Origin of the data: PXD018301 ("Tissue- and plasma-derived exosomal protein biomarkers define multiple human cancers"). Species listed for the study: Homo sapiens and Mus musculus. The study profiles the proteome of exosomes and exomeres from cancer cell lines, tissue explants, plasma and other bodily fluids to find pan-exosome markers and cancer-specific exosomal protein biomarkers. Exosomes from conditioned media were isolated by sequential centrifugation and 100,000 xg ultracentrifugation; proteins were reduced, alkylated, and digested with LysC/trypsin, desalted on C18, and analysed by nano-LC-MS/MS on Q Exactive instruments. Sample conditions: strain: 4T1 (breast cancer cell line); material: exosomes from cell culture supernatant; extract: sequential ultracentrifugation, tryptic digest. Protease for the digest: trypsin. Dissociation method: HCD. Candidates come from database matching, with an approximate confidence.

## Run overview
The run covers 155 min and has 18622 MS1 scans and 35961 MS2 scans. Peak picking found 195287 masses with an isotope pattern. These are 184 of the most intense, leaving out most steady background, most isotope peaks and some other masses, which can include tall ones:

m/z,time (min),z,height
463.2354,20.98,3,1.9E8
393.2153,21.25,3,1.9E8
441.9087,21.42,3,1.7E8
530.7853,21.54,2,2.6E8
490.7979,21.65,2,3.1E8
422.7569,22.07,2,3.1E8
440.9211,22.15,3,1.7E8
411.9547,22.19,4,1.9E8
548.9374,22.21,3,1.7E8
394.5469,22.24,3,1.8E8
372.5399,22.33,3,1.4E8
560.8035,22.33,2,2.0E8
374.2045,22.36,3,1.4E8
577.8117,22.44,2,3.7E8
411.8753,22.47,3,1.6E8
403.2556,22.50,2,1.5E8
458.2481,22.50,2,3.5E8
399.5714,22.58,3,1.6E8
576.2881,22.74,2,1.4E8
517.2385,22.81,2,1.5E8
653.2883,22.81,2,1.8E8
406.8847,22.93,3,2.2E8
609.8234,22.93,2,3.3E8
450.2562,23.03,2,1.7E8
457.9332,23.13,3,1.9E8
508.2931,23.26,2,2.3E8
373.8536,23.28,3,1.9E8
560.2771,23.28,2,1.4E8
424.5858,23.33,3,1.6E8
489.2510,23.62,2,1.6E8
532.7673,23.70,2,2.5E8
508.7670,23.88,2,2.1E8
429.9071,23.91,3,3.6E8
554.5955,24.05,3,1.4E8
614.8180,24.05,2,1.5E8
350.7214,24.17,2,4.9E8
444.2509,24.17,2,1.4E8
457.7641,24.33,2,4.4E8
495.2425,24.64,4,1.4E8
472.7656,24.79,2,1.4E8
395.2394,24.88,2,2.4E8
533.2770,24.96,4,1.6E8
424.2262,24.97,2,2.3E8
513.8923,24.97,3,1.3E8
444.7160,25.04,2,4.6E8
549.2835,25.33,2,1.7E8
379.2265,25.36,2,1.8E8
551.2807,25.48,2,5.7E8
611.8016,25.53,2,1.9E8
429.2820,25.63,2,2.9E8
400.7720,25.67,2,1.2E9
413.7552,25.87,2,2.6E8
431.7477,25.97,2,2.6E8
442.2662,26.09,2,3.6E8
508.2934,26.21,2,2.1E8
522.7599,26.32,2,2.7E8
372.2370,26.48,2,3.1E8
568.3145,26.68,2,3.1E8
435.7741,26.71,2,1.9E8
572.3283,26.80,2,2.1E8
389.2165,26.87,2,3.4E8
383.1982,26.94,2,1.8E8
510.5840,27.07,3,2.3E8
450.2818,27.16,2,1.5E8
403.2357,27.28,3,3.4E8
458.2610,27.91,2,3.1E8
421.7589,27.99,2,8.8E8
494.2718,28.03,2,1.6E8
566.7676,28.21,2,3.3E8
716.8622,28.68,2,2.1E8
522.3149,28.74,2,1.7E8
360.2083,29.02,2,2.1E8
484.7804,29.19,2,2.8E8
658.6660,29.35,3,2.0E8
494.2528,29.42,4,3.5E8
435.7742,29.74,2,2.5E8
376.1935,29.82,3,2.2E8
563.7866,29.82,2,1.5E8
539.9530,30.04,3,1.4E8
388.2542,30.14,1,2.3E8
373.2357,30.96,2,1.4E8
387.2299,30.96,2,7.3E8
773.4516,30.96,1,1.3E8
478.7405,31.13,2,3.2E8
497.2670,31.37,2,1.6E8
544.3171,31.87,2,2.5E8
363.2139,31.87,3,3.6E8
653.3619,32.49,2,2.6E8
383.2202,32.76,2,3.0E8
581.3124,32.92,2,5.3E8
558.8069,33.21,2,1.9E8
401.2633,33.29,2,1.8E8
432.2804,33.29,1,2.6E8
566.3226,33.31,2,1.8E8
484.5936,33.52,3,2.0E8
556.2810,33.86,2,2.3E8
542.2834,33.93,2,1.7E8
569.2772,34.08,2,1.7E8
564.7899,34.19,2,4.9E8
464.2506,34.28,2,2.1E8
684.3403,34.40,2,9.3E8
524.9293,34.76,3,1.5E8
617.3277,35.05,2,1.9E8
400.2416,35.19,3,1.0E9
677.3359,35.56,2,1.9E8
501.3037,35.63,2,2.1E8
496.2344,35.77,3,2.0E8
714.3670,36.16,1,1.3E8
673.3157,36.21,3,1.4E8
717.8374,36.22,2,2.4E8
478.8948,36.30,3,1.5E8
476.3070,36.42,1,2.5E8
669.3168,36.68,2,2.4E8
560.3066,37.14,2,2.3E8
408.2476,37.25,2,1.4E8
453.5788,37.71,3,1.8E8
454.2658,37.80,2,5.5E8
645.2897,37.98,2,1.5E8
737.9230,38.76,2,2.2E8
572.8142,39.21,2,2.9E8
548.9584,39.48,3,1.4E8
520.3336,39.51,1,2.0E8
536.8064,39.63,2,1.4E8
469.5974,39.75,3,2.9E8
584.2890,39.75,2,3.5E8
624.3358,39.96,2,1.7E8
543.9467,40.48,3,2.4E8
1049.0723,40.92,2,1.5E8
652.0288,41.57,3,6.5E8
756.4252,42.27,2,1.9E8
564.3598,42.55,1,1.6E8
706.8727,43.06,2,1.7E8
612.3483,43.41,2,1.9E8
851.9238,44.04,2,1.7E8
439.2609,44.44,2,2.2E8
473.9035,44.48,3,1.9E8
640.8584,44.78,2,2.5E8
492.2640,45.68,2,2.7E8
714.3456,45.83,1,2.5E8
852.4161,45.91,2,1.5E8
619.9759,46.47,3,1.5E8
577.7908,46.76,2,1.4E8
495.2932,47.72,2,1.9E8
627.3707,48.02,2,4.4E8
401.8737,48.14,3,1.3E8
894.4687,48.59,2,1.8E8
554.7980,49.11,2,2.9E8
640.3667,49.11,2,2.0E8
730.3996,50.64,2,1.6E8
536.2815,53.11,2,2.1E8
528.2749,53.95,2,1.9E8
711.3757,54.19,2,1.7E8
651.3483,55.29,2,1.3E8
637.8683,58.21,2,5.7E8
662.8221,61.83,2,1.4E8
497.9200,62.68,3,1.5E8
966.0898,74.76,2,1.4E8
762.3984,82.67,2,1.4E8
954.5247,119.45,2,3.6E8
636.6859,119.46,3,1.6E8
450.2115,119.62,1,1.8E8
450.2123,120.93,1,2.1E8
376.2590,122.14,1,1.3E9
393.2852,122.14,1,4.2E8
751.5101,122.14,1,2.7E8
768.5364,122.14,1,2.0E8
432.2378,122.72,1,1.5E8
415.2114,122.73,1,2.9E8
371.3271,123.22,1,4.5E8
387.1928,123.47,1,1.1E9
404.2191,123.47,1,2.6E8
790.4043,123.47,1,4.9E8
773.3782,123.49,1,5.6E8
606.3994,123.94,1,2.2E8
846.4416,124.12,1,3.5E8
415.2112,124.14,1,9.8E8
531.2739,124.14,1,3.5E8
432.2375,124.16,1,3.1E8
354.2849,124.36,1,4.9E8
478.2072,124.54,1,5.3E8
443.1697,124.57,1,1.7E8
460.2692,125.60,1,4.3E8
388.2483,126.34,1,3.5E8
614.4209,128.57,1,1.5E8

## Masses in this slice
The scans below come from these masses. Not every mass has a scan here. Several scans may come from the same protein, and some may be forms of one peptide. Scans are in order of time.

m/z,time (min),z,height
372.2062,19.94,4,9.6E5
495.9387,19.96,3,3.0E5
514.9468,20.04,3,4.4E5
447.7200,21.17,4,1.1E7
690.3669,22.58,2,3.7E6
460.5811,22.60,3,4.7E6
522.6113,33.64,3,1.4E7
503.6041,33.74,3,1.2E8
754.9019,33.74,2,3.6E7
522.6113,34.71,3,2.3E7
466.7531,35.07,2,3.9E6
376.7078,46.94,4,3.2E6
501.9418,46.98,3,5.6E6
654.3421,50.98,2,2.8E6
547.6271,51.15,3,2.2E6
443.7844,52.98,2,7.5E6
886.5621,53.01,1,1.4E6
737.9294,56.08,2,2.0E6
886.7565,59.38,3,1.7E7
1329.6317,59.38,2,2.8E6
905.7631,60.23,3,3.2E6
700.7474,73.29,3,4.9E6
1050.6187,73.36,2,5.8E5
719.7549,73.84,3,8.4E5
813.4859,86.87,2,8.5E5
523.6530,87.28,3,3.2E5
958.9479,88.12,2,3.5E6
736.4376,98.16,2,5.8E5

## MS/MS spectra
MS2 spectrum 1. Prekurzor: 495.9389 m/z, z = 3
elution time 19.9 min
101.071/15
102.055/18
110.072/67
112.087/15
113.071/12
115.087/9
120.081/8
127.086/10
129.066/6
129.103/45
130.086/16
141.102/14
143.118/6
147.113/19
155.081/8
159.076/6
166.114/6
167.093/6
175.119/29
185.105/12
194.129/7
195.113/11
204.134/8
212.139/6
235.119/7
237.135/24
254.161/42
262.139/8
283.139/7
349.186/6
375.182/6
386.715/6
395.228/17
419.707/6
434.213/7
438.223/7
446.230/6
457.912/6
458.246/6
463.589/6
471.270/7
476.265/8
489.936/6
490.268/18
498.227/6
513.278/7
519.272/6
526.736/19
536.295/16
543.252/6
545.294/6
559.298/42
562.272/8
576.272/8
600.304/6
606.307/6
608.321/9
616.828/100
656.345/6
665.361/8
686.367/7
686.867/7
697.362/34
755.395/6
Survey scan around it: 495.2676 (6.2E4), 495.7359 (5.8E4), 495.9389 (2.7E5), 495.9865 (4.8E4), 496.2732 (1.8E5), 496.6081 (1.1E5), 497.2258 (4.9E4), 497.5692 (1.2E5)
Annotation:
101.07  imm Q
112.09  imm R-NH3
127.09  internal PG-CO
155.08  internal PG
175.12  y_1
195.11  internal PP
237.14  b_2-NH3
254.16  b_2
283.14  internal PGQ
349.19  y_7(2+)
386.72  b_7-NH3(2+)
395.23  b_7(2+)
463.59  y_13(3+)
489.94  parent-H2O(3+)
490.27  parent-NH3(3+)
513.28  y_5
519.27  b_5-NH3
536.30  b_5
559.30  b_11(2+)
600.30  y_6
608.32  y_12-NH3(2+)
616.83  y_12(2+)
656.35  b_13(2+)
686.37  y_13-NH3(2+)
686.87  y_13-NH3(2+) 13C
697.36  y_7
Possible sequences:
1. PRPGQPRPSSGPPR, 0.99
Protein: Keratinocyte differentiation factor 1 (Kdf1, A2A9F4) (or a close relative)

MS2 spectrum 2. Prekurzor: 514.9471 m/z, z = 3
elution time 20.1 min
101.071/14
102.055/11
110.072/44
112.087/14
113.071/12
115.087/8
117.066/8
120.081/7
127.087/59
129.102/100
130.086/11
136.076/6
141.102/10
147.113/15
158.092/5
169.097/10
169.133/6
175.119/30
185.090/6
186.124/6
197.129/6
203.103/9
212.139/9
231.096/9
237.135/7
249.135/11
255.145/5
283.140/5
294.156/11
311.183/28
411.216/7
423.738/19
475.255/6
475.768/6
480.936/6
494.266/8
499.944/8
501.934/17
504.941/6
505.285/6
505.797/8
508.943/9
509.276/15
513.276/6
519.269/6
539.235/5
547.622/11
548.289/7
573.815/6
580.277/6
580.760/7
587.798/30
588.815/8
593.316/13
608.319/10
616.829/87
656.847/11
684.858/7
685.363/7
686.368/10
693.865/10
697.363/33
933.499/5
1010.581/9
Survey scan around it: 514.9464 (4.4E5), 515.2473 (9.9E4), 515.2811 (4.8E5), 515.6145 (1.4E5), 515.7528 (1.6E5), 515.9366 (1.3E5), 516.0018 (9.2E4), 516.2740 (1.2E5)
Annotation:
101.07  imm Q
112.09  imm R-NH3
127.09  a_1
158.09  y_1-NH3
175.12  y_1
255.15  y_2-NH3
283.14  internal PGQ
294.16  b_2-NH3
311.18  b_2
423.74  b_7(2+)
508.94  parent-H2O(3+)
509.28  parent-NH3(3+)
513.28  y_5
593.32  b_5
608.32  y_12-NH3(2+)
616.83  y_12(2+)
684.86  b_13(2+)
685.36  b_13(2+) 13C
686.37  y_13-NH3(2+)
697.36  y_7
933.50  y_9-NH3
Possible sequences:
1. (cam)-PRPGQPRPSSGPPR, 0.35
Protein: Keratinocyte differentiation factor 1 (Kdf1, A2A9F4) (or a close relative), if the peptide is right

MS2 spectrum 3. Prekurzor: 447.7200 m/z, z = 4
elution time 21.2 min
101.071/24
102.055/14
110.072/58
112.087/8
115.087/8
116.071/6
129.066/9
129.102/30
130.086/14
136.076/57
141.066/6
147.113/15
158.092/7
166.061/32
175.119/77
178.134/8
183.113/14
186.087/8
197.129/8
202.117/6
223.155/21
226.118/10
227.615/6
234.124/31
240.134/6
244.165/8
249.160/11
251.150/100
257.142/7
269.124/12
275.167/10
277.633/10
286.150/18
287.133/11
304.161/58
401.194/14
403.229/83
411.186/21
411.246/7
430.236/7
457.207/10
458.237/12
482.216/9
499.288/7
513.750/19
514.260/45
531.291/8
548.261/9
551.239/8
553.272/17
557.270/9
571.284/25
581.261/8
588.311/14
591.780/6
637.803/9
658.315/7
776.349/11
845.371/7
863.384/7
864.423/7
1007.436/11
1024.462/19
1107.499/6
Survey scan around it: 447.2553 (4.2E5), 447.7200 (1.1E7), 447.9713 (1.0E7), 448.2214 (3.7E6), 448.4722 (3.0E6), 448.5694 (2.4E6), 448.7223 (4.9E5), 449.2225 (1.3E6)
Annotation:
101.07  imm Q
102.06  imm E
110.07  imm H
112.09  imm R-NH3
136.08  imm Y
158.09  y_1-NH3
175.12  y_1
186.09  internal GQ
202.12  y_3(2+)
223.16  a_2
226.12  internal PQ
251.15  b_2
257.14  y_4-H2O(2+)
286.15  y_2-H2O
287.13  y_2-NH3
304.16  y_2
401.19  b_6(2+)
403.23  y_3
411.19  b_3
457.21  internal PQSSG
482.22  b_4
513.75  b_8(2+)
514.26  y_4-NH3
531.29  y_4
548.26  b_9-H2O(2+)
551.24  internal C(cam)AYR
557.27  b_9(2+)
571.28  y_5-NH3
588.31  y_5
591.78  b_10-H2O(2+)
658.32  y_6-NH3
Possible sequences:
1. LHC(cam)AYRPQSSGQVER, 0.99
Protein: Gag-Pol polyprotein (A0A240FAT1)

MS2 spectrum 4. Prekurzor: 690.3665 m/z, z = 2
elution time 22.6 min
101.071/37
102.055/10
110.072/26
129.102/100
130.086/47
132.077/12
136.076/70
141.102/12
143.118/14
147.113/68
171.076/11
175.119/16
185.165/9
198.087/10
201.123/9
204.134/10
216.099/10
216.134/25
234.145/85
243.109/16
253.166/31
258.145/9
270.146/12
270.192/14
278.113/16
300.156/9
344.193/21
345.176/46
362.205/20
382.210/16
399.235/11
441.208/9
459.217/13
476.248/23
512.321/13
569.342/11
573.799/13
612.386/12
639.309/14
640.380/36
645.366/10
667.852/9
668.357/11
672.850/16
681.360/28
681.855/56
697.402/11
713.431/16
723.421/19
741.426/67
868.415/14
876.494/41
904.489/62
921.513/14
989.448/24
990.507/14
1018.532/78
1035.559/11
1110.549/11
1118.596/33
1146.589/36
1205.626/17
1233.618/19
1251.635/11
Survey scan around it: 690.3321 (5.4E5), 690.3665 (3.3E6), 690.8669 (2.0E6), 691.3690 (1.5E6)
Annotation:
101.07  imm Q
102.06  imm E
129.10  y_1-H2O
130.09  y_1-NH3
136.08  imm Y
147.11  y_1
198.09  internal QS-H2O
216.10  internal QS
216.13  y_2-H2O
234.15  y_2
243.11  internal NQ
253.17  b_2-NH3
270.19  b_2
278.11  internal YN
300.16  internal ELG
344.19  y_3-H2O
345.18  y_3-NH3
362.21  y_3
382.21  b_3-NH3
399.24  b_3
459.22  y_4-NH3
476.25  y_4
512.32  b_4
569.34  b_5
573.80  b_10(2+)
612.39  a_6
639.31  y_5
640.38  b_6
681.36  parent-H2O(2+)
681.86  parent-NH3(2+)
713.43  a_7
723.42  b_7-H2O
741.43  b_7
868.42  y_8
876.49  a_8
904.49  b_8
1018.53  b_9
1110.55  y_10
1118.60  a_10
1146.59  b_10
1205.63  a_11
1233.62  b_11
Possible sequences:
1. LRELGATYNQSK, 0.99
Protein: Gag-Pol polyprotein (A0A240FAT1)

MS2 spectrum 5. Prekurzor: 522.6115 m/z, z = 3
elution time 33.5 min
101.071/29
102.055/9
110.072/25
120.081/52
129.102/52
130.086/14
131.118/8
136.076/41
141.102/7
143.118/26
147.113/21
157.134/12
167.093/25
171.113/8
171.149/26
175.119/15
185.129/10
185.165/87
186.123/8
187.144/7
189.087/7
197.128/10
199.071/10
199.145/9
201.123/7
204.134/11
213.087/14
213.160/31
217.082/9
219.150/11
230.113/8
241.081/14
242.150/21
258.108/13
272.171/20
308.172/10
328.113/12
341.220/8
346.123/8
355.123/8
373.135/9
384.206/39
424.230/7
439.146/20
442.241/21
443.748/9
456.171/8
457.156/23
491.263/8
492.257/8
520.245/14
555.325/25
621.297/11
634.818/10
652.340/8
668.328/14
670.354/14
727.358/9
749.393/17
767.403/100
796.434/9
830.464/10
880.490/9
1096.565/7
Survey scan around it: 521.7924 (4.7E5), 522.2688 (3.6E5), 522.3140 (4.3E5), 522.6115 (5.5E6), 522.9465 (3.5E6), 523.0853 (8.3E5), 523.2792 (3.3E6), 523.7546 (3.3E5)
Annotation:
101.07  imm Q
102.06  imm E
110.07  imm H
129.10  y_1-H2O
130.09  y_1-NH3
147.11  y_1
185.17  a_2
189.09  internal DT-CO
199.07  internal DT-H2O
213.09  internal PD
213.16  b_2
217.08  internal DT
230.11  internal QE-CO
242.15  internal LQ
258.11  internal QE
308.17  internal LH(cam)
328.11  internal EDT-H2O
341.22  b_3
346.12  internal EDT
355.12  internal QED-H2O
373.14  internal QED
384.21  y_6(2+)
424.23  y_3-H2O
442.24  y_3
555.33  y_4
621.30  internal PDLH(cam)T
652.34  y_5-H2O
668.33  b_6-H2O
670.35  y_5
749.39  y_6-H2O
767.40  y_6
880.49  y_7
1096.57  y_9
Possible sequences:
1. VLQEDTLPDLH(cam)TK, 0.75
Protein: Basigin (Bsg, P18572), if the peptide is right

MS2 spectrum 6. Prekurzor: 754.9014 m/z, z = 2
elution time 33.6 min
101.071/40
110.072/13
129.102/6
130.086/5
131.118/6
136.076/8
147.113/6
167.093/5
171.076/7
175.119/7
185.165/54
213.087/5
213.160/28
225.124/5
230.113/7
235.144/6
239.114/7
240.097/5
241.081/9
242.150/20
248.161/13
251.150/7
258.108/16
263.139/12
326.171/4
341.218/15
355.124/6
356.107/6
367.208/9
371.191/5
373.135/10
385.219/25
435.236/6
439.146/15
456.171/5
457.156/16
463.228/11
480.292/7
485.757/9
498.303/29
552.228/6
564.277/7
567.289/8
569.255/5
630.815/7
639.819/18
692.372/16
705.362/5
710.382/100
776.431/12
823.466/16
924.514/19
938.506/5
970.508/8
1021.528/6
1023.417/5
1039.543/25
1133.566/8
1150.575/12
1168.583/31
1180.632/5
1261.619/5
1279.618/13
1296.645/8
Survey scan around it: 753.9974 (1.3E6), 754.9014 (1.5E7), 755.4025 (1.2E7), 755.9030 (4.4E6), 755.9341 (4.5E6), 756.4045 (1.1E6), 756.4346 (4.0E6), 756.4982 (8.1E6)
Annotation:
101.07  imm Q
110.07  imm H
129.10  y_1-H2O
130.09  y_1-NH3
147.11  y_1
185.17  a_2
213.09  internal PD
213.16  b_2
230.11  internal QE-CO
239.11  internal HT
240.10  internal QE-H2O
242.15  internal LQ
248.16  y_2
251.15  internal LH
258.11  internal QE
326.17  internal LPD
341.22  b_3
355.12  internal QED-H2O
367.21  y_3-H2O
371.19  internal LQE
373.14  internal QED
385.22  y_3
463.23  internal PDLH
480.29  y_4-H2O
498.30  y_4
564.28  internal PDLHT
639.82  y_11-H2O(2+)
692.37  y_6-H2O
705.36  y_12(2+)
710.38  y_6
823.47  y_7
924.51  y_8
1021.53  y_9-H2O
1039.54  y_9
1150.58  y_10-H2O
1168.58  y_10
1279.62  y_11-NH3
1296.65  y_11
Possible sequences:
1. VLQEDTLPDLHTK, 0.99
Protein: Basigin (Bsg, P18572)

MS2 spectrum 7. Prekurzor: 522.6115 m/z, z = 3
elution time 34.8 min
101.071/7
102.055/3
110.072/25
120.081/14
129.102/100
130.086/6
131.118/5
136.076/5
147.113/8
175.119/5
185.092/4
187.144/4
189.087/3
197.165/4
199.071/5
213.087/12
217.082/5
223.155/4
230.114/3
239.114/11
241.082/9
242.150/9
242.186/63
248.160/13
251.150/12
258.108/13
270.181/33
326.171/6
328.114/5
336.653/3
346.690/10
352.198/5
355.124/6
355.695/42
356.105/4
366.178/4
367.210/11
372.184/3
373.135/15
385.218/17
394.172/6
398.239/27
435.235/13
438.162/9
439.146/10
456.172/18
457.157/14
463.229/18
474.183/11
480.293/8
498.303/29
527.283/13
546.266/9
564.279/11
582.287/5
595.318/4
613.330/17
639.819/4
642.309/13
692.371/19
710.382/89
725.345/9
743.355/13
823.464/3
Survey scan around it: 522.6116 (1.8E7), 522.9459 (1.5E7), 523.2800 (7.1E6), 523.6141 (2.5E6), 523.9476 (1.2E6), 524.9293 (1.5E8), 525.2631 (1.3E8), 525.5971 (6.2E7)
Against scan 6, this peptide measures about 57.02 Da heavier. The peaks in common include that scan's y_1, y_2, y_3, y_4, y_6 and y_7. Shifted by that mass: scan 6's b_2 to 270.18, b_3 to 398.24.
Annotation:
101.07  imm Q
102.06  imm E
110.07  imm H
129.10  a_1
130.09  y_1-NH3
147.11  y_1
185.09  internal PD-CO
189.09  internal DT-CO
199.07  internal DT-H2O
213.09  internal PD
217.08  internal DT
223.16  internal LH-CO
230.11  internal QE-CO
239.11  internal HT
242.15  internal LQ
242.19  a_2
248.16  y_2
251.15  internal LH
258.11  internal QE
270.18  b_2
326.17  internal LPD
346.69  y_6-H2O(2+)
352.20  internal LHT
355.12  internal QED-H2O
355.70  y_6(2+)
366.18  internal DLH
367.21  y_3-H2O
373.14  internal QED
385.22  y_3
398.24  b_3
463.23  internal PDLH
474.18  internal QEDT
480.29  y_4-H2O
498.30  y_4
527.28  b_4
564.28  internal PDLHT
595.32  y_5-H2O
613.33  y_5
639.82  y_11-H2O(2+)
642.31  b_5
692.37  y_6-H2O
710.38  y_6
725.35  b_6-H2O
743.36  b_6
823.46  y_7
Possible sequences:
1. (cam)-VLQEDTLPDLHTK, 0.75
Protein: Basigin (Bsg, P18572), if the peptide is right

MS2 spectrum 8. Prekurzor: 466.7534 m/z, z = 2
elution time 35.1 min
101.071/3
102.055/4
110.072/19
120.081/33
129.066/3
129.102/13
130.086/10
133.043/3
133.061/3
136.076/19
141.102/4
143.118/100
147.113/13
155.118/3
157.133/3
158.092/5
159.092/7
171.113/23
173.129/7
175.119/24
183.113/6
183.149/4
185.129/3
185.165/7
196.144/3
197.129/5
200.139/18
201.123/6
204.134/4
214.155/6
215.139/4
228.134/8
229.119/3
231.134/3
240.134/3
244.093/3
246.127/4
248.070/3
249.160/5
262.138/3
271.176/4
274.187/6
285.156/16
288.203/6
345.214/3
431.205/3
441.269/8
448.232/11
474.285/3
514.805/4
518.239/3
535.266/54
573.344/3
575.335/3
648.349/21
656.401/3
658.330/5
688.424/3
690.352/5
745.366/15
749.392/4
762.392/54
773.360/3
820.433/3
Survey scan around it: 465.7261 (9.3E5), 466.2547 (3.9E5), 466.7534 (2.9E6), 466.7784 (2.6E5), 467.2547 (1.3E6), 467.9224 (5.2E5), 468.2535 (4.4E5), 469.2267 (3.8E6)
Annotation:
133.04  imm C(cam)
143.12  a_2
158.09  y_1-NH3
171.11  b_2
173.13  internal LS-CO
175.12  y_1
183.11  internal LS-H2O
200.14  internal IN-CO
201.12  internal LS
228.13  internal IN
248.07  internal SC(cam)
271.18  y_2-NH3
285.16  b_3
288.20  y_2
431.21  y_3-NH3
448.23  y_3
518.24  y_4-NH3
535.27  y_4
648.35  y_5
745.37  y_6-NH3
762.39  y_6
Possible sequences:
1. GINLSC(cam)IR, 0.99
Protein: Disco-interacting protein 2 homolog B (Dip2b, Q3UH60)

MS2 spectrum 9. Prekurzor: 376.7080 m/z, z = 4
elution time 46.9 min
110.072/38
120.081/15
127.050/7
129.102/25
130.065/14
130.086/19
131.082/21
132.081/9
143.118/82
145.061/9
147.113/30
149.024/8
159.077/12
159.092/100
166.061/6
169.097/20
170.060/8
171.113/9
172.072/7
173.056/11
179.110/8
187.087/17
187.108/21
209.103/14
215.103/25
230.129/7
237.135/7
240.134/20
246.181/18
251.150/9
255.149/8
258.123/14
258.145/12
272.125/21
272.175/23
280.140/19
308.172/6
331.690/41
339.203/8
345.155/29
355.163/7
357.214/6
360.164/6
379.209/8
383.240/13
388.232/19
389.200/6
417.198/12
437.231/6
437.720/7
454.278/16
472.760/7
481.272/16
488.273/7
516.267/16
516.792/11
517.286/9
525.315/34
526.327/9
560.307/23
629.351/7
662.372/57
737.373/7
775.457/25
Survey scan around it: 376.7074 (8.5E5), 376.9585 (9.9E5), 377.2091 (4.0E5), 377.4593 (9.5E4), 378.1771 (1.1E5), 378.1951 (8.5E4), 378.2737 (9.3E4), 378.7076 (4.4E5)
Annotation:
110.07  imm H
129.10  y_1-H2O
130.09  y_1-NH3
131.08  internal SA-CO
143.12  internal GI-CO
145.06  internal DG-CO
147.11  y_1
159.08  internal SA
159.09  imm W
171.11  internal GI
173.06  internal DG
187.11  a_2
209.10  internal HA
215.10  b_2
230.13  internal AW-CO
237.14  internal HV
240.13  internal GIS-H2O
246.18  y_2
251.15  internal IH
258.12  internal AW
258.15  internal GIS
272.13  b_3
280.14  internal HAA
308.17  internal AHV
331.69  y_6(2+)
345.16  internal SAW
379.21  internal AAHV
383.24  y_3
388.23  y_7(2+)
417.20  internal HAAH
437.23  internal WIH
454.28  y_4
472.76  y_8-NH3(2+)
481.27  y_8(2+)
516.79  y_9(2+)
525.32  y_5
560.31  y_10(2+)
662.37  y_6
775.46  y_7
Possible sequences:
1. VDGISAWIHAAHVK, 0.99
Protein: Gag-Pol polyprotein (A0A240FAT1)

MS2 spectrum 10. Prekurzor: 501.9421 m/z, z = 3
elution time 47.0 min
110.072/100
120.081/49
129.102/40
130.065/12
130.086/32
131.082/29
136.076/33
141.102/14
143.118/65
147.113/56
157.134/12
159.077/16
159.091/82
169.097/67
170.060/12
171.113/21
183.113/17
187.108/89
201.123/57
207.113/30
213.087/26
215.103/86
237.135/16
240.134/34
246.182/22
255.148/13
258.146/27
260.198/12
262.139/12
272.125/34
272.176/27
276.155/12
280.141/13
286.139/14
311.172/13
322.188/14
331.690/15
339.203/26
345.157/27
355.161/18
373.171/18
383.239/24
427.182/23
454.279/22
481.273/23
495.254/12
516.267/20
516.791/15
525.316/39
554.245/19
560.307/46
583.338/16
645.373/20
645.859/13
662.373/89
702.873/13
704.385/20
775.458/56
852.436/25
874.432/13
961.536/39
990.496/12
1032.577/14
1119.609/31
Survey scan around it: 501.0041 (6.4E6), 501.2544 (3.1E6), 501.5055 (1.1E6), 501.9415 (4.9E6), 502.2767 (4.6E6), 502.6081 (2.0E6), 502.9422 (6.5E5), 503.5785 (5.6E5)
The same neutral mass as scan 9, at another charge and at about the same time. Shared peaks include that scan's y_4, y_5, y_6, y_6(2+), y_7, y_8(2+), y_9(2+) and y_10(2+).
Annotation:
110.07  imm H
129.10  y_1-H2O
130.09  y_1-NH3
131.08  internal SA-CO
143.12  internal GI-CO
147.11  y_1
159.08  internal SA
159.09  imm W
171.11  internal GI
183.11  internal IS-H2O
187.11  a_2
201.12  internal IS
215.10  b_2
237.14  internal HV
240.13  internal GIS-H2O
246.18  y_2
258.15  internal GIS
272.13  b_3
280.14  internal HAA
286.14  internal DGI
322.19  internal IHA
331.69  y_6(2+)
345.16  internal SAW
373.17  internal DGIS
383.24  y_3
454.28  y_4
481.27  y_8(2+)
516.79  y_9(2+)
525.32  y_5
560.31  y_10(2+)
662.37  y_6
702.87  y_13(2+)
775.46  y_7
961.54  y_8
1032.58  y_9
1119.61  y_10
Possible sequences:
1. VDGISAWIHAAHVK, 0.99
Protein: Gag-Pol polyprotein (A0A240FAT1)

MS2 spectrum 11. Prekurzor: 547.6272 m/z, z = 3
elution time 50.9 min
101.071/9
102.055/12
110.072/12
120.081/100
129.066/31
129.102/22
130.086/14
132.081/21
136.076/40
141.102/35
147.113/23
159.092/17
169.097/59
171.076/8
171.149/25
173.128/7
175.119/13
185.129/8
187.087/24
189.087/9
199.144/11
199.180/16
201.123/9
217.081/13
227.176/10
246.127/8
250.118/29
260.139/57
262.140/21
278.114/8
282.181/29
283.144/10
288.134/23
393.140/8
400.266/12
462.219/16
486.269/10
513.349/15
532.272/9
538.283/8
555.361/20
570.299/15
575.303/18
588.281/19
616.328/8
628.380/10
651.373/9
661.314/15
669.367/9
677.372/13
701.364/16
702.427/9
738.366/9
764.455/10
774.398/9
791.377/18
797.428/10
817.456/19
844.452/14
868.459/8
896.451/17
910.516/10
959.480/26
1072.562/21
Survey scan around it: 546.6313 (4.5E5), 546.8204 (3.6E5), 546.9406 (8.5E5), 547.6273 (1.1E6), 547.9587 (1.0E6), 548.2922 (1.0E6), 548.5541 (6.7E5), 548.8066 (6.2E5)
Annotation:
129.10  y_1-H2O
130.09  y_1-NH3
147.11  y_1
159.09  imm W
260.14  a_2
282.18  internal PAI
288.13  b_2
400.27  y_3
513.35  y_4
628.38  y_5
677.37  y_12(2+)
844.45  y_7
959.48  y_8
1072.56  y_9
Possible sequences:
1. TWPAIIDTDDLPRK, 0.99
Protein: Disco-interacting protein 2 homolog B (Dip2b, Q3UH60)

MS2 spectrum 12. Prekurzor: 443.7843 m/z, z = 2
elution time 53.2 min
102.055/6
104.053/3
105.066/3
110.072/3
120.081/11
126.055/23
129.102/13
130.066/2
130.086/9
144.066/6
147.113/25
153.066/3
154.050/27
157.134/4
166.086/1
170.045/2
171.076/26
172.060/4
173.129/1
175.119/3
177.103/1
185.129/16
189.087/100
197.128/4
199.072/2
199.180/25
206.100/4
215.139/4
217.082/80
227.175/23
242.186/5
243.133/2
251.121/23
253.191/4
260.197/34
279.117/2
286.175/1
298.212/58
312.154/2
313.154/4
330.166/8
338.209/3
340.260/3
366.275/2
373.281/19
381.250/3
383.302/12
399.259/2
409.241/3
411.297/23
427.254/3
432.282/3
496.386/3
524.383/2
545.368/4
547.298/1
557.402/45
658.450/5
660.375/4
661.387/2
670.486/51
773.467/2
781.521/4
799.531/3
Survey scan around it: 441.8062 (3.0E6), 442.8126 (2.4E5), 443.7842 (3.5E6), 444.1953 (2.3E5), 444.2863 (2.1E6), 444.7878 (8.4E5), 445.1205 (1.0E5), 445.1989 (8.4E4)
Annotation:
102.06  imm E
129.10  y_1-H2O
130.09  y_1-NH3
147.11  y_1
157.13  internal LA-CO
185.13  internal LA
189.09  a_2
199.07  b_2-H2O
199.18  internal IL-CO
215.14  internal EI-CO
217.08  b_2
227.18  internal IL
242.19  y_2-H2O
243.13  internal EI
260.20  y_2
298.21  internal ILA
312.15  b_3-H2O
330.17  b_3
373.28  y_3
411.30  internal ILAL
427.25  internal EILA
557.40  y_5
670.49  y_6
781.52  y_7-H2O
799.53  y_7
Possible sequences:
1. SEILALLK, 0.99
Protein: Gag-Pol polyprotein (A0A240FAT1)

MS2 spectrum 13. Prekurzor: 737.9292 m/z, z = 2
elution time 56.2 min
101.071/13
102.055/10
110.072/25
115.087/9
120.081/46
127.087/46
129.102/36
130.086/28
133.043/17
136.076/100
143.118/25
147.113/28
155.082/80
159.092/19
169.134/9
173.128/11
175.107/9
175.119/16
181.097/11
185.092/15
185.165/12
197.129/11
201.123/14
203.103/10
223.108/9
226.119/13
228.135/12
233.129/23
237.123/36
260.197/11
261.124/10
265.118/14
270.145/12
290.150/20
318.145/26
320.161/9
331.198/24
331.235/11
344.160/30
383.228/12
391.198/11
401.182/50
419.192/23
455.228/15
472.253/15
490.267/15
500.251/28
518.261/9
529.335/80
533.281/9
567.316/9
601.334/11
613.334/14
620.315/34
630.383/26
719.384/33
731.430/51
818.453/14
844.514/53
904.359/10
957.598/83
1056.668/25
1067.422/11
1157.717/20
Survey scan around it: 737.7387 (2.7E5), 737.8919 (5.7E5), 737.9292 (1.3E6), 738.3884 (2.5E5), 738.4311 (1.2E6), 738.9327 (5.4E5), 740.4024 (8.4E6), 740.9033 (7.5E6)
Annotation:
127.09  a_2
129.10  y_1-H2O
130.09  y_1-NH3
136.08  imm Y
147.11  y_1
155.08  b_2
173.13  internal TV-CO
175.11  internal TT-CO
185.09  internal TT-H2O
201.12  internal TV
203.10  internal TT
233.13  internal PY-CO
237.12  internal YT-CO
260.20  y_2
261.12  internal PY
265.12  internal YT
270.15  internal PTA
290.15  a_3
318.15  b_3
331.24  y_3
383.23  internal PTAL
391.20  a_4
401.18  b_4-H2O
419.19  b_4
490.27  a_5
500.25  b_5-H2O
518.26  b_5
529.34  y_5
613.33  b_6-H2O
630.38  y_6
731.43  y_7
844.51  y_8
957.60  y_9
1056.67  y_10
1157.72  y_11
Possible sequences:
1. GPYTVLLTTPTALK, 0.99
Protein: Gag-Pol polyprotein (A0A240FAT1)

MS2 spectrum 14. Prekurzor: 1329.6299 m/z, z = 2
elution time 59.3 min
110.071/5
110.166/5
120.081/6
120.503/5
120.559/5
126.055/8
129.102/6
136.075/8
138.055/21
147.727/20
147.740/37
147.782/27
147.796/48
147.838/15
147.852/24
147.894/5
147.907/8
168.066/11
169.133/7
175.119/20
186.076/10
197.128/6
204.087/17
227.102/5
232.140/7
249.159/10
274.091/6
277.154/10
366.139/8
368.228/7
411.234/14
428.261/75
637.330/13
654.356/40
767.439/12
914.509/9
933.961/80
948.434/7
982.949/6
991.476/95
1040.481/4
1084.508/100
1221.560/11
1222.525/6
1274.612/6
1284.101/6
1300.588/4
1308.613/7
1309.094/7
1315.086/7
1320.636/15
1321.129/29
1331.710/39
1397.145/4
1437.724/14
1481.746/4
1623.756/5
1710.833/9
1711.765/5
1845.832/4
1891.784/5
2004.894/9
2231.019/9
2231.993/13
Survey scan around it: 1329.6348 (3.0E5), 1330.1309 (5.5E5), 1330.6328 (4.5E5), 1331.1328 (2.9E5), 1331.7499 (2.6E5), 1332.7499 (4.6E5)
Annotation:
120.08  imm F
136.08  imm Y
169.13  internal PV-CO
175.12  y_1
197.13  internal PV
227.10  internal PE
232.14  y_2
249.16  a_2
277.15  b_2
411.23  y_4-NH3
428.26  y_4
637.33  y_6-NH3
654.36  y_6
767.44  y_7
914.51  y_8
933.96  y_16(2+)
948.43  b_8
982.95  y_17-NH3(2+)
991.48  y_17(2+)
1040.48  y_18-NH3(2+)
1084.51  y_19(2+)
1320.64  parent-H2O(2+)
1321.13  parent-NH3(2+)
1437.72  y_12
1710.83  y_15
2004.89  b_17
2231.02  b_19
Possible sequences:
1. YIVDADDRSGEYSC(cam)IFLPEPVGR, 0.99
Protein: Basigin (Bsg, P18572)

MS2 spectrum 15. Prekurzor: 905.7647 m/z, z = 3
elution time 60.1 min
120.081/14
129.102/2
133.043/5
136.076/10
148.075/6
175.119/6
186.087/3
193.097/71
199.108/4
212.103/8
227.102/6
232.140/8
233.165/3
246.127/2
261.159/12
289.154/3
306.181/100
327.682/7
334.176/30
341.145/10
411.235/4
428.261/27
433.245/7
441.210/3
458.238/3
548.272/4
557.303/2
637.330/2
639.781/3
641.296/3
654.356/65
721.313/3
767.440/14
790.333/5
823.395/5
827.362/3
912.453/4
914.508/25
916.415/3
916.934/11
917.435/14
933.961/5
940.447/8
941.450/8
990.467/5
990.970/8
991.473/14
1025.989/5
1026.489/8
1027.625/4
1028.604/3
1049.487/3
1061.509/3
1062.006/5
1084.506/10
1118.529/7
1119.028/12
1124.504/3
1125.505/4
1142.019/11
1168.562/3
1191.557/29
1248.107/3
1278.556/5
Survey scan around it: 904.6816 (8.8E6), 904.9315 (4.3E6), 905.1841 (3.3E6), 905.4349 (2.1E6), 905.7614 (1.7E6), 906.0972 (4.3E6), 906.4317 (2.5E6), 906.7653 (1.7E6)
Relative to scan 14, the neutral mass is about 57.03 Da heavier. Recurring here: that scan's y_2, y_4, y_6, y_7, y_8, y_16(2+), y_17(2+) and y_19(2+). Shifted by that mass: that scan's b_2 to 334.18.
Annotation:
120.08  imm F
133.04  imm C(cam)
136.08  imm Y
175.12  y_1
193.10  a_1
199.11  internal PE-CO
227.10  internal PE
232.14  y_2
233.17  internal IF-CO
261.16  internal IF
306.18  a_2
327.68  y_6(2+)
334.18  b_2
411.24  y_4-NH3
428.26  y_4
433.25  b_3
548.27  b_4
557.30  y_5
637.33  y_6-NH3
639.78  b_11(2+)
654.36  y_6
721.31  b_12(2+)
767.44  y_7
914.51  y_8
933.96  y_16(2+)
991.47  y_17(2+)
1084.51  y_19(2+)
1142.02  y_20(2+)
1191.56  y_21(2+)
1278.56  b_11
Possible sequences:
1. (cam)-YIVDADDRSGEYSC(cam)IFLPEPVGR, 0.65
Protein: Basigin (Bsg, P18572), if the peptide is right

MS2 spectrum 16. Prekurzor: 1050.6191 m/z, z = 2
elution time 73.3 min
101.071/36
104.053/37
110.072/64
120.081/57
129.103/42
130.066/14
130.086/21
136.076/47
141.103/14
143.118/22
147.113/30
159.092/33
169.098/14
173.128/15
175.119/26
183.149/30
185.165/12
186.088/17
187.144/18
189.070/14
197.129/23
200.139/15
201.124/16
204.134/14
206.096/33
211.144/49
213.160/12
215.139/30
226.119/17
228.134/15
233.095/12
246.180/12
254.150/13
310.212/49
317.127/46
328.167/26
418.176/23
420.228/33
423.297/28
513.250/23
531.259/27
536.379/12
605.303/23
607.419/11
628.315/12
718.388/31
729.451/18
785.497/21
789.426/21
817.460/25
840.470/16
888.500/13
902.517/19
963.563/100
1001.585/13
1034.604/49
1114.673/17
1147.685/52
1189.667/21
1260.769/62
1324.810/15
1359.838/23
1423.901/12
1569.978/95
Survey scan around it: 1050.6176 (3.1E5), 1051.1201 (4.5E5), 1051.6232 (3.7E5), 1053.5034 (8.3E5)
Annotation:
101.07  imm Q
104.05  imm M
110.07  imm H
129.10  y_1-H2O
130.09  y_1-NH3
141.10  internal AP-CO
147.11  y_1
169.10  internal AP
183.15  internal PL-CO
185.17  internal LV-CO
186.09  internal GQ
187.14  a_2
189.07  internal MG
197.13  b_2-H2O
211.14  internal PL
213.16  internal LV
215.14  b_2
226.12  internal QP
233.10  internal TM
246.18  y_2
310.21  internal PLV
317.13  internal MGQ
328.17  b_3-H2O
418.18  internal TMGQ
423.30  internal PLVI
513.25  b_5-H2O
531.26  b_5
536.38  internal PLVIL
605.30  internal PHAVEA
607.42  internal PLVILA
628.32  b_6
729.45  y_7
785.50  y_15(2+)
840.47  b_8
963.56  y_9
1034.60  y_10
1147.69  y_11
1260.77  y_12
1359.84  y_13
1569.98  y_15
Possible sequences:
1. LTMGQPLVILAPHAVEALVK, 0.99
Protein: Gag-Pol polyprotein (A0A240FAT1)

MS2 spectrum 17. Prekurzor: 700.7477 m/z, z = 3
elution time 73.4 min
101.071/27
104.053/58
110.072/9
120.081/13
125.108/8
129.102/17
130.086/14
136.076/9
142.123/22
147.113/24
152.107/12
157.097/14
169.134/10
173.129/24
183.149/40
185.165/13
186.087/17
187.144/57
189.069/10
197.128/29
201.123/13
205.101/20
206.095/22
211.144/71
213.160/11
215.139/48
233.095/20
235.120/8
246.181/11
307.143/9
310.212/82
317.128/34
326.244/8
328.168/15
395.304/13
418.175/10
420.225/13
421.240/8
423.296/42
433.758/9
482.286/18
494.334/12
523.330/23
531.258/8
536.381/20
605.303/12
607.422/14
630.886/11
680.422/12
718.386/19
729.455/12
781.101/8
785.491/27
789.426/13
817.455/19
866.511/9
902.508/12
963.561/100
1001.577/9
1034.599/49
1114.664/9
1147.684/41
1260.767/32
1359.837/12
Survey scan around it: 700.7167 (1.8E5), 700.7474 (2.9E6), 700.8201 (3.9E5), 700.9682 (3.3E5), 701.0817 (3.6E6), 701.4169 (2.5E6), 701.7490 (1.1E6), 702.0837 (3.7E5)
Same neutral mass as scan 16, at another charge and at about the same time. The peaks in common include that scan's y_2, y_7, y_9, y_10, y_11, y_12, y_13 and y_15(2+).
Annotation:
101.07  imm Q
104.05  imm M
110.07  imm H
129.10  y_1-H2O
130.09  y_1-NH3
147.11  y_1
183.15  internal PL-CO
185.17  internal LV-CO
186.09  internal GQ
187.14  a_2
189.07  internal MG
197.13  b_2-H2O
205.10  internal TM-CO
211.14  internal PL
213.16  internal LV
215.14  b_2
233.10  internal TM
235.12  internal PH
246.18  y_2
310.21  internal PLV
317.13  internal MGQ
326.24  internal LVI
328.17  b_3-H2O
418.18  internal TMGQ
423.30  internal PLVI
433.76  y_8(2+)
482.29  y_9(2+)
531.26  b_5
536.38  internal PLVIL
605.30  internal PHAVEA
630.89  y_12(2+)
680.42  y_13(2+)
729.46  y_7
785.49  y_15(2+)
866.51  y_8
963.56  y_9
1034.60  y_10
1147.68  y_11
1260.77  y_12
1359.84  y_13
Possible sequences:
1. LTMGQPLVILAPHAVEALVK, 0.99
Protein: Gag-Pol polyprotein (A0A240FAT1)

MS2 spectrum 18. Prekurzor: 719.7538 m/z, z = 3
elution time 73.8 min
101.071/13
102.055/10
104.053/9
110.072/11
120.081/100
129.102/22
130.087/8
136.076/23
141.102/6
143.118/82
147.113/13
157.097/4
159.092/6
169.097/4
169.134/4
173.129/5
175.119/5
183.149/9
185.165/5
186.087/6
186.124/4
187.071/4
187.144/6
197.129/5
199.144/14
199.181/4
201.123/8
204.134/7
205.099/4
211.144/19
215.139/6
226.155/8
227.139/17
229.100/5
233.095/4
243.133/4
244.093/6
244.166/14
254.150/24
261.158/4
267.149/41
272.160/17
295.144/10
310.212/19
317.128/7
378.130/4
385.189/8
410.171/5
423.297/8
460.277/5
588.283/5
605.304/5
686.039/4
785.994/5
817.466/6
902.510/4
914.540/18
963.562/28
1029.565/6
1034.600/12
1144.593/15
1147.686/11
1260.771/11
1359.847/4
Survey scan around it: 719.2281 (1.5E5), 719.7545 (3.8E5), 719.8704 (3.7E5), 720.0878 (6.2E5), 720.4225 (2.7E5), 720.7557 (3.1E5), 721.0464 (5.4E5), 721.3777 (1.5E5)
Annotation:
101.07  imm Q
102.06  imm E
104.05  imm M
110.07  imm H
129.10  y_1-H2O
130.09  y_1-NH3
143.12  a_1
147.11  y_1
244.17  a_2
254.15  b_2-H2O
272.16  b_2
310.21  internal PLV
317.13  internal MGQ
385.19  b_3-H2O
423.30  internal PLVI
588.28  b_5
605.30  internal PHAVEA
963.56  y_9
1034.60  y_10
1147.69  y_11
1260.77  y_12
1359.85  y_13
Possible sequences:
1. (cam)-LTMGQPLVILAPHAVEALVK, 0.40
Protein: Gag-Pol polyprotein (A0A240FAT1), if the peptide is right

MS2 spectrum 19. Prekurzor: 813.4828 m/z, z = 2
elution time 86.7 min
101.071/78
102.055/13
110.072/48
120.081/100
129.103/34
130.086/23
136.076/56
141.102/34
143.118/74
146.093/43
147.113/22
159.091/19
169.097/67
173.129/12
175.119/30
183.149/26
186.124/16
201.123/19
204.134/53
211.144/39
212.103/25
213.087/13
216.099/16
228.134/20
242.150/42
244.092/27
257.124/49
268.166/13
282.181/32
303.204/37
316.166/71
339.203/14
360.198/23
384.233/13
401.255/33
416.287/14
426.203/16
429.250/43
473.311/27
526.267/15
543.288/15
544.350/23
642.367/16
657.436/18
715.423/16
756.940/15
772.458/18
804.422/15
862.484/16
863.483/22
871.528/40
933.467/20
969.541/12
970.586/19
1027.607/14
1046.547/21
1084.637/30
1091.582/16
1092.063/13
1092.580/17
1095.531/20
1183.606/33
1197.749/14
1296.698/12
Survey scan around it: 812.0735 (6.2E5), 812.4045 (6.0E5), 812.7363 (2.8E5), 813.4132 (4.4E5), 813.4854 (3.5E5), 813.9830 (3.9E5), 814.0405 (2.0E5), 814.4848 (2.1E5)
Annotation: no ion series assigned
Possible sequences: no reliable match

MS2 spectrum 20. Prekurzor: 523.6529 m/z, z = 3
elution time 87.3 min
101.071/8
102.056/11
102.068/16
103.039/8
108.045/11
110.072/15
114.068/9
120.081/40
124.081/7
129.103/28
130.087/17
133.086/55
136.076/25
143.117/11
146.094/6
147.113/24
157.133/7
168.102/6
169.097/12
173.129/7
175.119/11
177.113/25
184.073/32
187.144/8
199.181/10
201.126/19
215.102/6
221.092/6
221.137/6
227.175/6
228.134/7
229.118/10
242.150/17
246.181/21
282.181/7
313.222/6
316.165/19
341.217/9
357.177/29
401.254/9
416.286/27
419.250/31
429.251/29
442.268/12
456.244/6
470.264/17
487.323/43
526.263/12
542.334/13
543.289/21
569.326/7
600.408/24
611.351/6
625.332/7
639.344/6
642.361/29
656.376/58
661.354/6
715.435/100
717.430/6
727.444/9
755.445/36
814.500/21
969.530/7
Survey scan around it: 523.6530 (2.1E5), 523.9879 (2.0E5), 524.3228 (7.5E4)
Annotation:
120.08  imm F
129.10  y_1-H2O
130.09  y_1-NH3
147.11  y_1
169.10  internal PA
215.10  internal VD
228.13  internal LN
229.12  internal DI
242.15  internal IAG
246.18  y_2
282.18  b_3
316.17  internal PAF
341.22  internal AGLV
357.18  internal DIAG
401.25  a_4
416.29  y_4
429.25  b_4
487.32  y_5
542.33  b_5
543.29  internal PAFLN
600.41  y_6
639.34  b_6-NH3
642.36  internal PAFLNV
656.38  b_6
715.44  y_7
727.44  a_7
755.45  b_7
814.50  y_8
Possible sequences:
1. IPAFLNVVDIAGLVK, 0.99
Protein: Obg-like ATPase 1 (Ola1, Q9CZ30)

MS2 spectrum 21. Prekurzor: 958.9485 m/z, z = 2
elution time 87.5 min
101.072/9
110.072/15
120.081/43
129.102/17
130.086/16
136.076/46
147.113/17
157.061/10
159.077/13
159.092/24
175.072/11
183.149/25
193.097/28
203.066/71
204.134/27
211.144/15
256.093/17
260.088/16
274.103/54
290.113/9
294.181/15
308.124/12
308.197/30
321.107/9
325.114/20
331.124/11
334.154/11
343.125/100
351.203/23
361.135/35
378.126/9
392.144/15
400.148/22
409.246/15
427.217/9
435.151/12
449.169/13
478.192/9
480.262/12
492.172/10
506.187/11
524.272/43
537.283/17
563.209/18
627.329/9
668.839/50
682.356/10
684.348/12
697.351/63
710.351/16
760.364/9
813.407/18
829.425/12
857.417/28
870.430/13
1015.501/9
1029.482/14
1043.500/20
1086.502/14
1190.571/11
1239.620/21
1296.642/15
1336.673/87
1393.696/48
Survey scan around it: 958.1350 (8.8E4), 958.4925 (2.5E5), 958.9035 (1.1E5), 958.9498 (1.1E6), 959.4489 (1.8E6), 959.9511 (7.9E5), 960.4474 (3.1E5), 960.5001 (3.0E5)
Annotation:
120.08  imm F
129.10  y_1-H2O
130.09  y_1-NH3
136.08  imm Y
147.11  y_1
159.08  internal AS
159.09  imm W
175.07  a_2
183.15  internal PI-CO
203.07  b_2
211.14  internal PI
256.09  b_3-H2O
274.10  b_3
294.18  y_2
308.20  internal PPI
334.15  internal WF
343.13  b_4-H2O
361.14  b_4
409.25  internal PPIT
480.26  y_3
506.19  b_5-H2O
627.33  y_4
697.35  y_10(2+)
813.41  y_5
1086.50  y_7
1296.64  y_9
1393.70  y_10
Possible sequences:
1. SDASYPPITD(cam)WFWFK, 0.60
Protein: Basigin (Bsg, P18572), if the peptide is right

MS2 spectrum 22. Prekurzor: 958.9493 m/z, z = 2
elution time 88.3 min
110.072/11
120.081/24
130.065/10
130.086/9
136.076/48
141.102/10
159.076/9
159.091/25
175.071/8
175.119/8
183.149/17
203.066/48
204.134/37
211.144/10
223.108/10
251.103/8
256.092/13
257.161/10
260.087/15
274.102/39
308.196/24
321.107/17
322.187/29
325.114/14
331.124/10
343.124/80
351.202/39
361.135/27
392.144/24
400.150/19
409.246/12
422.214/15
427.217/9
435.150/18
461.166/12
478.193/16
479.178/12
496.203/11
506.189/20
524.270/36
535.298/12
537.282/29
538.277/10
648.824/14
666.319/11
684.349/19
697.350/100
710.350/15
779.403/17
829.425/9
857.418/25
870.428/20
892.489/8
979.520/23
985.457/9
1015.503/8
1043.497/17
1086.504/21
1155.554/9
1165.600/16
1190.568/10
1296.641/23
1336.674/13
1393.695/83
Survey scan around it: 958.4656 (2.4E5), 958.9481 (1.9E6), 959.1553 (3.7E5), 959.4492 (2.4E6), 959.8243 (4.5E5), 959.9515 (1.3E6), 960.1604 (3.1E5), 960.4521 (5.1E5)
Annotation: no ion series assigned
Possible sequences: no peptide assigned

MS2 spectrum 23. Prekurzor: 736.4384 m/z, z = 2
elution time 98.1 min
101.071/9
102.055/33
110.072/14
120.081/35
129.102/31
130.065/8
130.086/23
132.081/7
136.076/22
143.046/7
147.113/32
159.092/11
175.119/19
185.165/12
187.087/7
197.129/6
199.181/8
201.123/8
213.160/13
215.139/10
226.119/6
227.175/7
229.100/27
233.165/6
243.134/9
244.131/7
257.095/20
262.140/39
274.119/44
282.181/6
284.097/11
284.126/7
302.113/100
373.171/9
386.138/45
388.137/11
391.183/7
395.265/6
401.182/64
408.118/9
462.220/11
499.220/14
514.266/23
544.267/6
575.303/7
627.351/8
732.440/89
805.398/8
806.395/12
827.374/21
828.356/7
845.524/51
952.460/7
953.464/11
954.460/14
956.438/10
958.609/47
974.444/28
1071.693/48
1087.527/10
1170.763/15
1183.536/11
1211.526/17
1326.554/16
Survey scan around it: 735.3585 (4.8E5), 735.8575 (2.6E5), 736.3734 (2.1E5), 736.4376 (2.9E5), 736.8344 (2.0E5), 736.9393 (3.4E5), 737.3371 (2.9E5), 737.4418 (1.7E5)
Annotation:
136.08  imm Y
159.09  imm W
175.12  y_1
185.17  internal VL-CO
199.18  internal LL-CO
213.16  internal VL
227.18  internal LL
274.12  a_2
282.18  internal PLA
302.11  b_2
395.27  internal LPLA
401.18  b_3
514.27  b_4
627.35  b_5
732.44  y_6
845.52  y_7
958.61  y_8
1071.69  y_9
1170.76  y_10
Possible sequences:
1. DWVLLLPLALYR, 0.99
Protein: Gag-Pol polyprotein (A0A240FAT1)

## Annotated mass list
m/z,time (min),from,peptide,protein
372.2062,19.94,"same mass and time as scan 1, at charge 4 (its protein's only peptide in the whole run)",PRPGQPRPSSGPPR,Kdf1 (or a close relative) (rests on one peptide)
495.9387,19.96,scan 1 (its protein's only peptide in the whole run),PRPGQPRPSSGPPR,Kdf1 (or a close relative) (rests on one peptide)
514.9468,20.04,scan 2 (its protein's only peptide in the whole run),(cam)-PRPGQPRPSSGPPR (only a guess),"Kdf1 (or a close relative), if the peptide is right (rests on one peptide)"
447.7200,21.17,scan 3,LHC(cam)AYRPQSSGQVER,Gag-Pol polyprotein (A0A240FAT1)
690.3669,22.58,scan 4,LRELGATYNQSK,Gag-Pol polyprotein (A0A240FAT1)
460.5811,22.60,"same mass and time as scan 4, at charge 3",LRELGATYNQSK,Gag-Pol polyprotein (A0A240FAT1)
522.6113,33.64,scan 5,VLQEDTLPDLH(cam)TK (uncertain),"Bsg, if the peptide is right"
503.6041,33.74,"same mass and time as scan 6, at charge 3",VLQEDTLPDLHTK,Bsg
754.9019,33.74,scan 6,VLQEDTLPDLHTK,Bsg
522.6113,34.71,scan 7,(cam)-VLQEDTLPDLHTK (uncertain),"Bsg, if the peptide is right"
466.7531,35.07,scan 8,GINLSC(cam)IR,Dip2b
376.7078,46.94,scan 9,VDGISAWIHAAHVK,Gag-Pol polyprotein (A0A240FAT1)
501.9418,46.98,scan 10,VDGISAWIHAAHVK,Gag-Pol polyprotein (A0A240FAT1)
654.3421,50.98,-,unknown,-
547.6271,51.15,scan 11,TWPAIIDTDDLPRK,Dip2b
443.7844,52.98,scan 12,SEILALLK,Gag-Pol polyprotein (A0A240FAT1)
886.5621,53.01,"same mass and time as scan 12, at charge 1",SEILALLK,Gag-Pol polyprotein (A0A240FAT1)
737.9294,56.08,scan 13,GPYTVLLTTPTALK,Gag-Pol polyprotein (A0A240FAT1)
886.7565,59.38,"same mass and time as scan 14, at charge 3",YIVDADDRSGEYSC(cam)IFLPEPVGR,Bsg
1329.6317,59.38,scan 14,YIVDADDRSGEYSC(cam)IFLPEPVGR,Bsg
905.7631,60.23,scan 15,(cam)-YIVDADDRSGEYSC(cam)IFLPEPVGR (uncertain),"Bsg, if the peptide is right"
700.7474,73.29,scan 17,LTMGQPLVILAPHAVEALVK,Gag-Pol polyprotein (A0A240FAT1)
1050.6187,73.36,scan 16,LTMGQPLVILAPHAVEALVK,Gag-Pol polyprotein (A0A240FAT1)
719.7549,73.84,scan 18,(cam)-LTMGQPLVILAPHAVEALVK (only a guess),"Gag-Pol polyprotein (A0A240FAT1), if the peptide is right"
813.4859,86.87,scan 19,unknown,-
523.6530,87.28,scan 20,IPAFLNVVDIAGLVK,Ola1
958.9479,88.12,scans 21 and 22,SDASYPPITD(cam)WFWFK (uncertain),"Bsg, if the peptide is right"
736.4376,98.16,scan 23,DWVLLLPLALYR,Gag-Pol polyprotein (A0A240FAT1)

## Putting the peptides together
- Scans 3, 4, 9, 10, 12, 13, 16, 17 and 23: 7 peptides of Gag-Pol polyprotein (A0A240FAT1). These scans cover residues 1084-1103, 1273-1280, 1351-1362, 1536-1550, 1570-1581 and 1678-1705 of its 1734 residues. Scan 18 may belong here too.
- Scans 6 and 14: 2 peptides of Basigin (Bsg, P18572). These scans cover residues 177-212 of its 389 residues. Scans 5, 7, 15 and 21 may belong here too.
- Scans 8 and 11: 2 peptides of Disco-interacting protein 2 homolog B (Dip2b, Q3UH60). These scans cover residues 1124-1137 and 1271-1278 of its 1574 residues.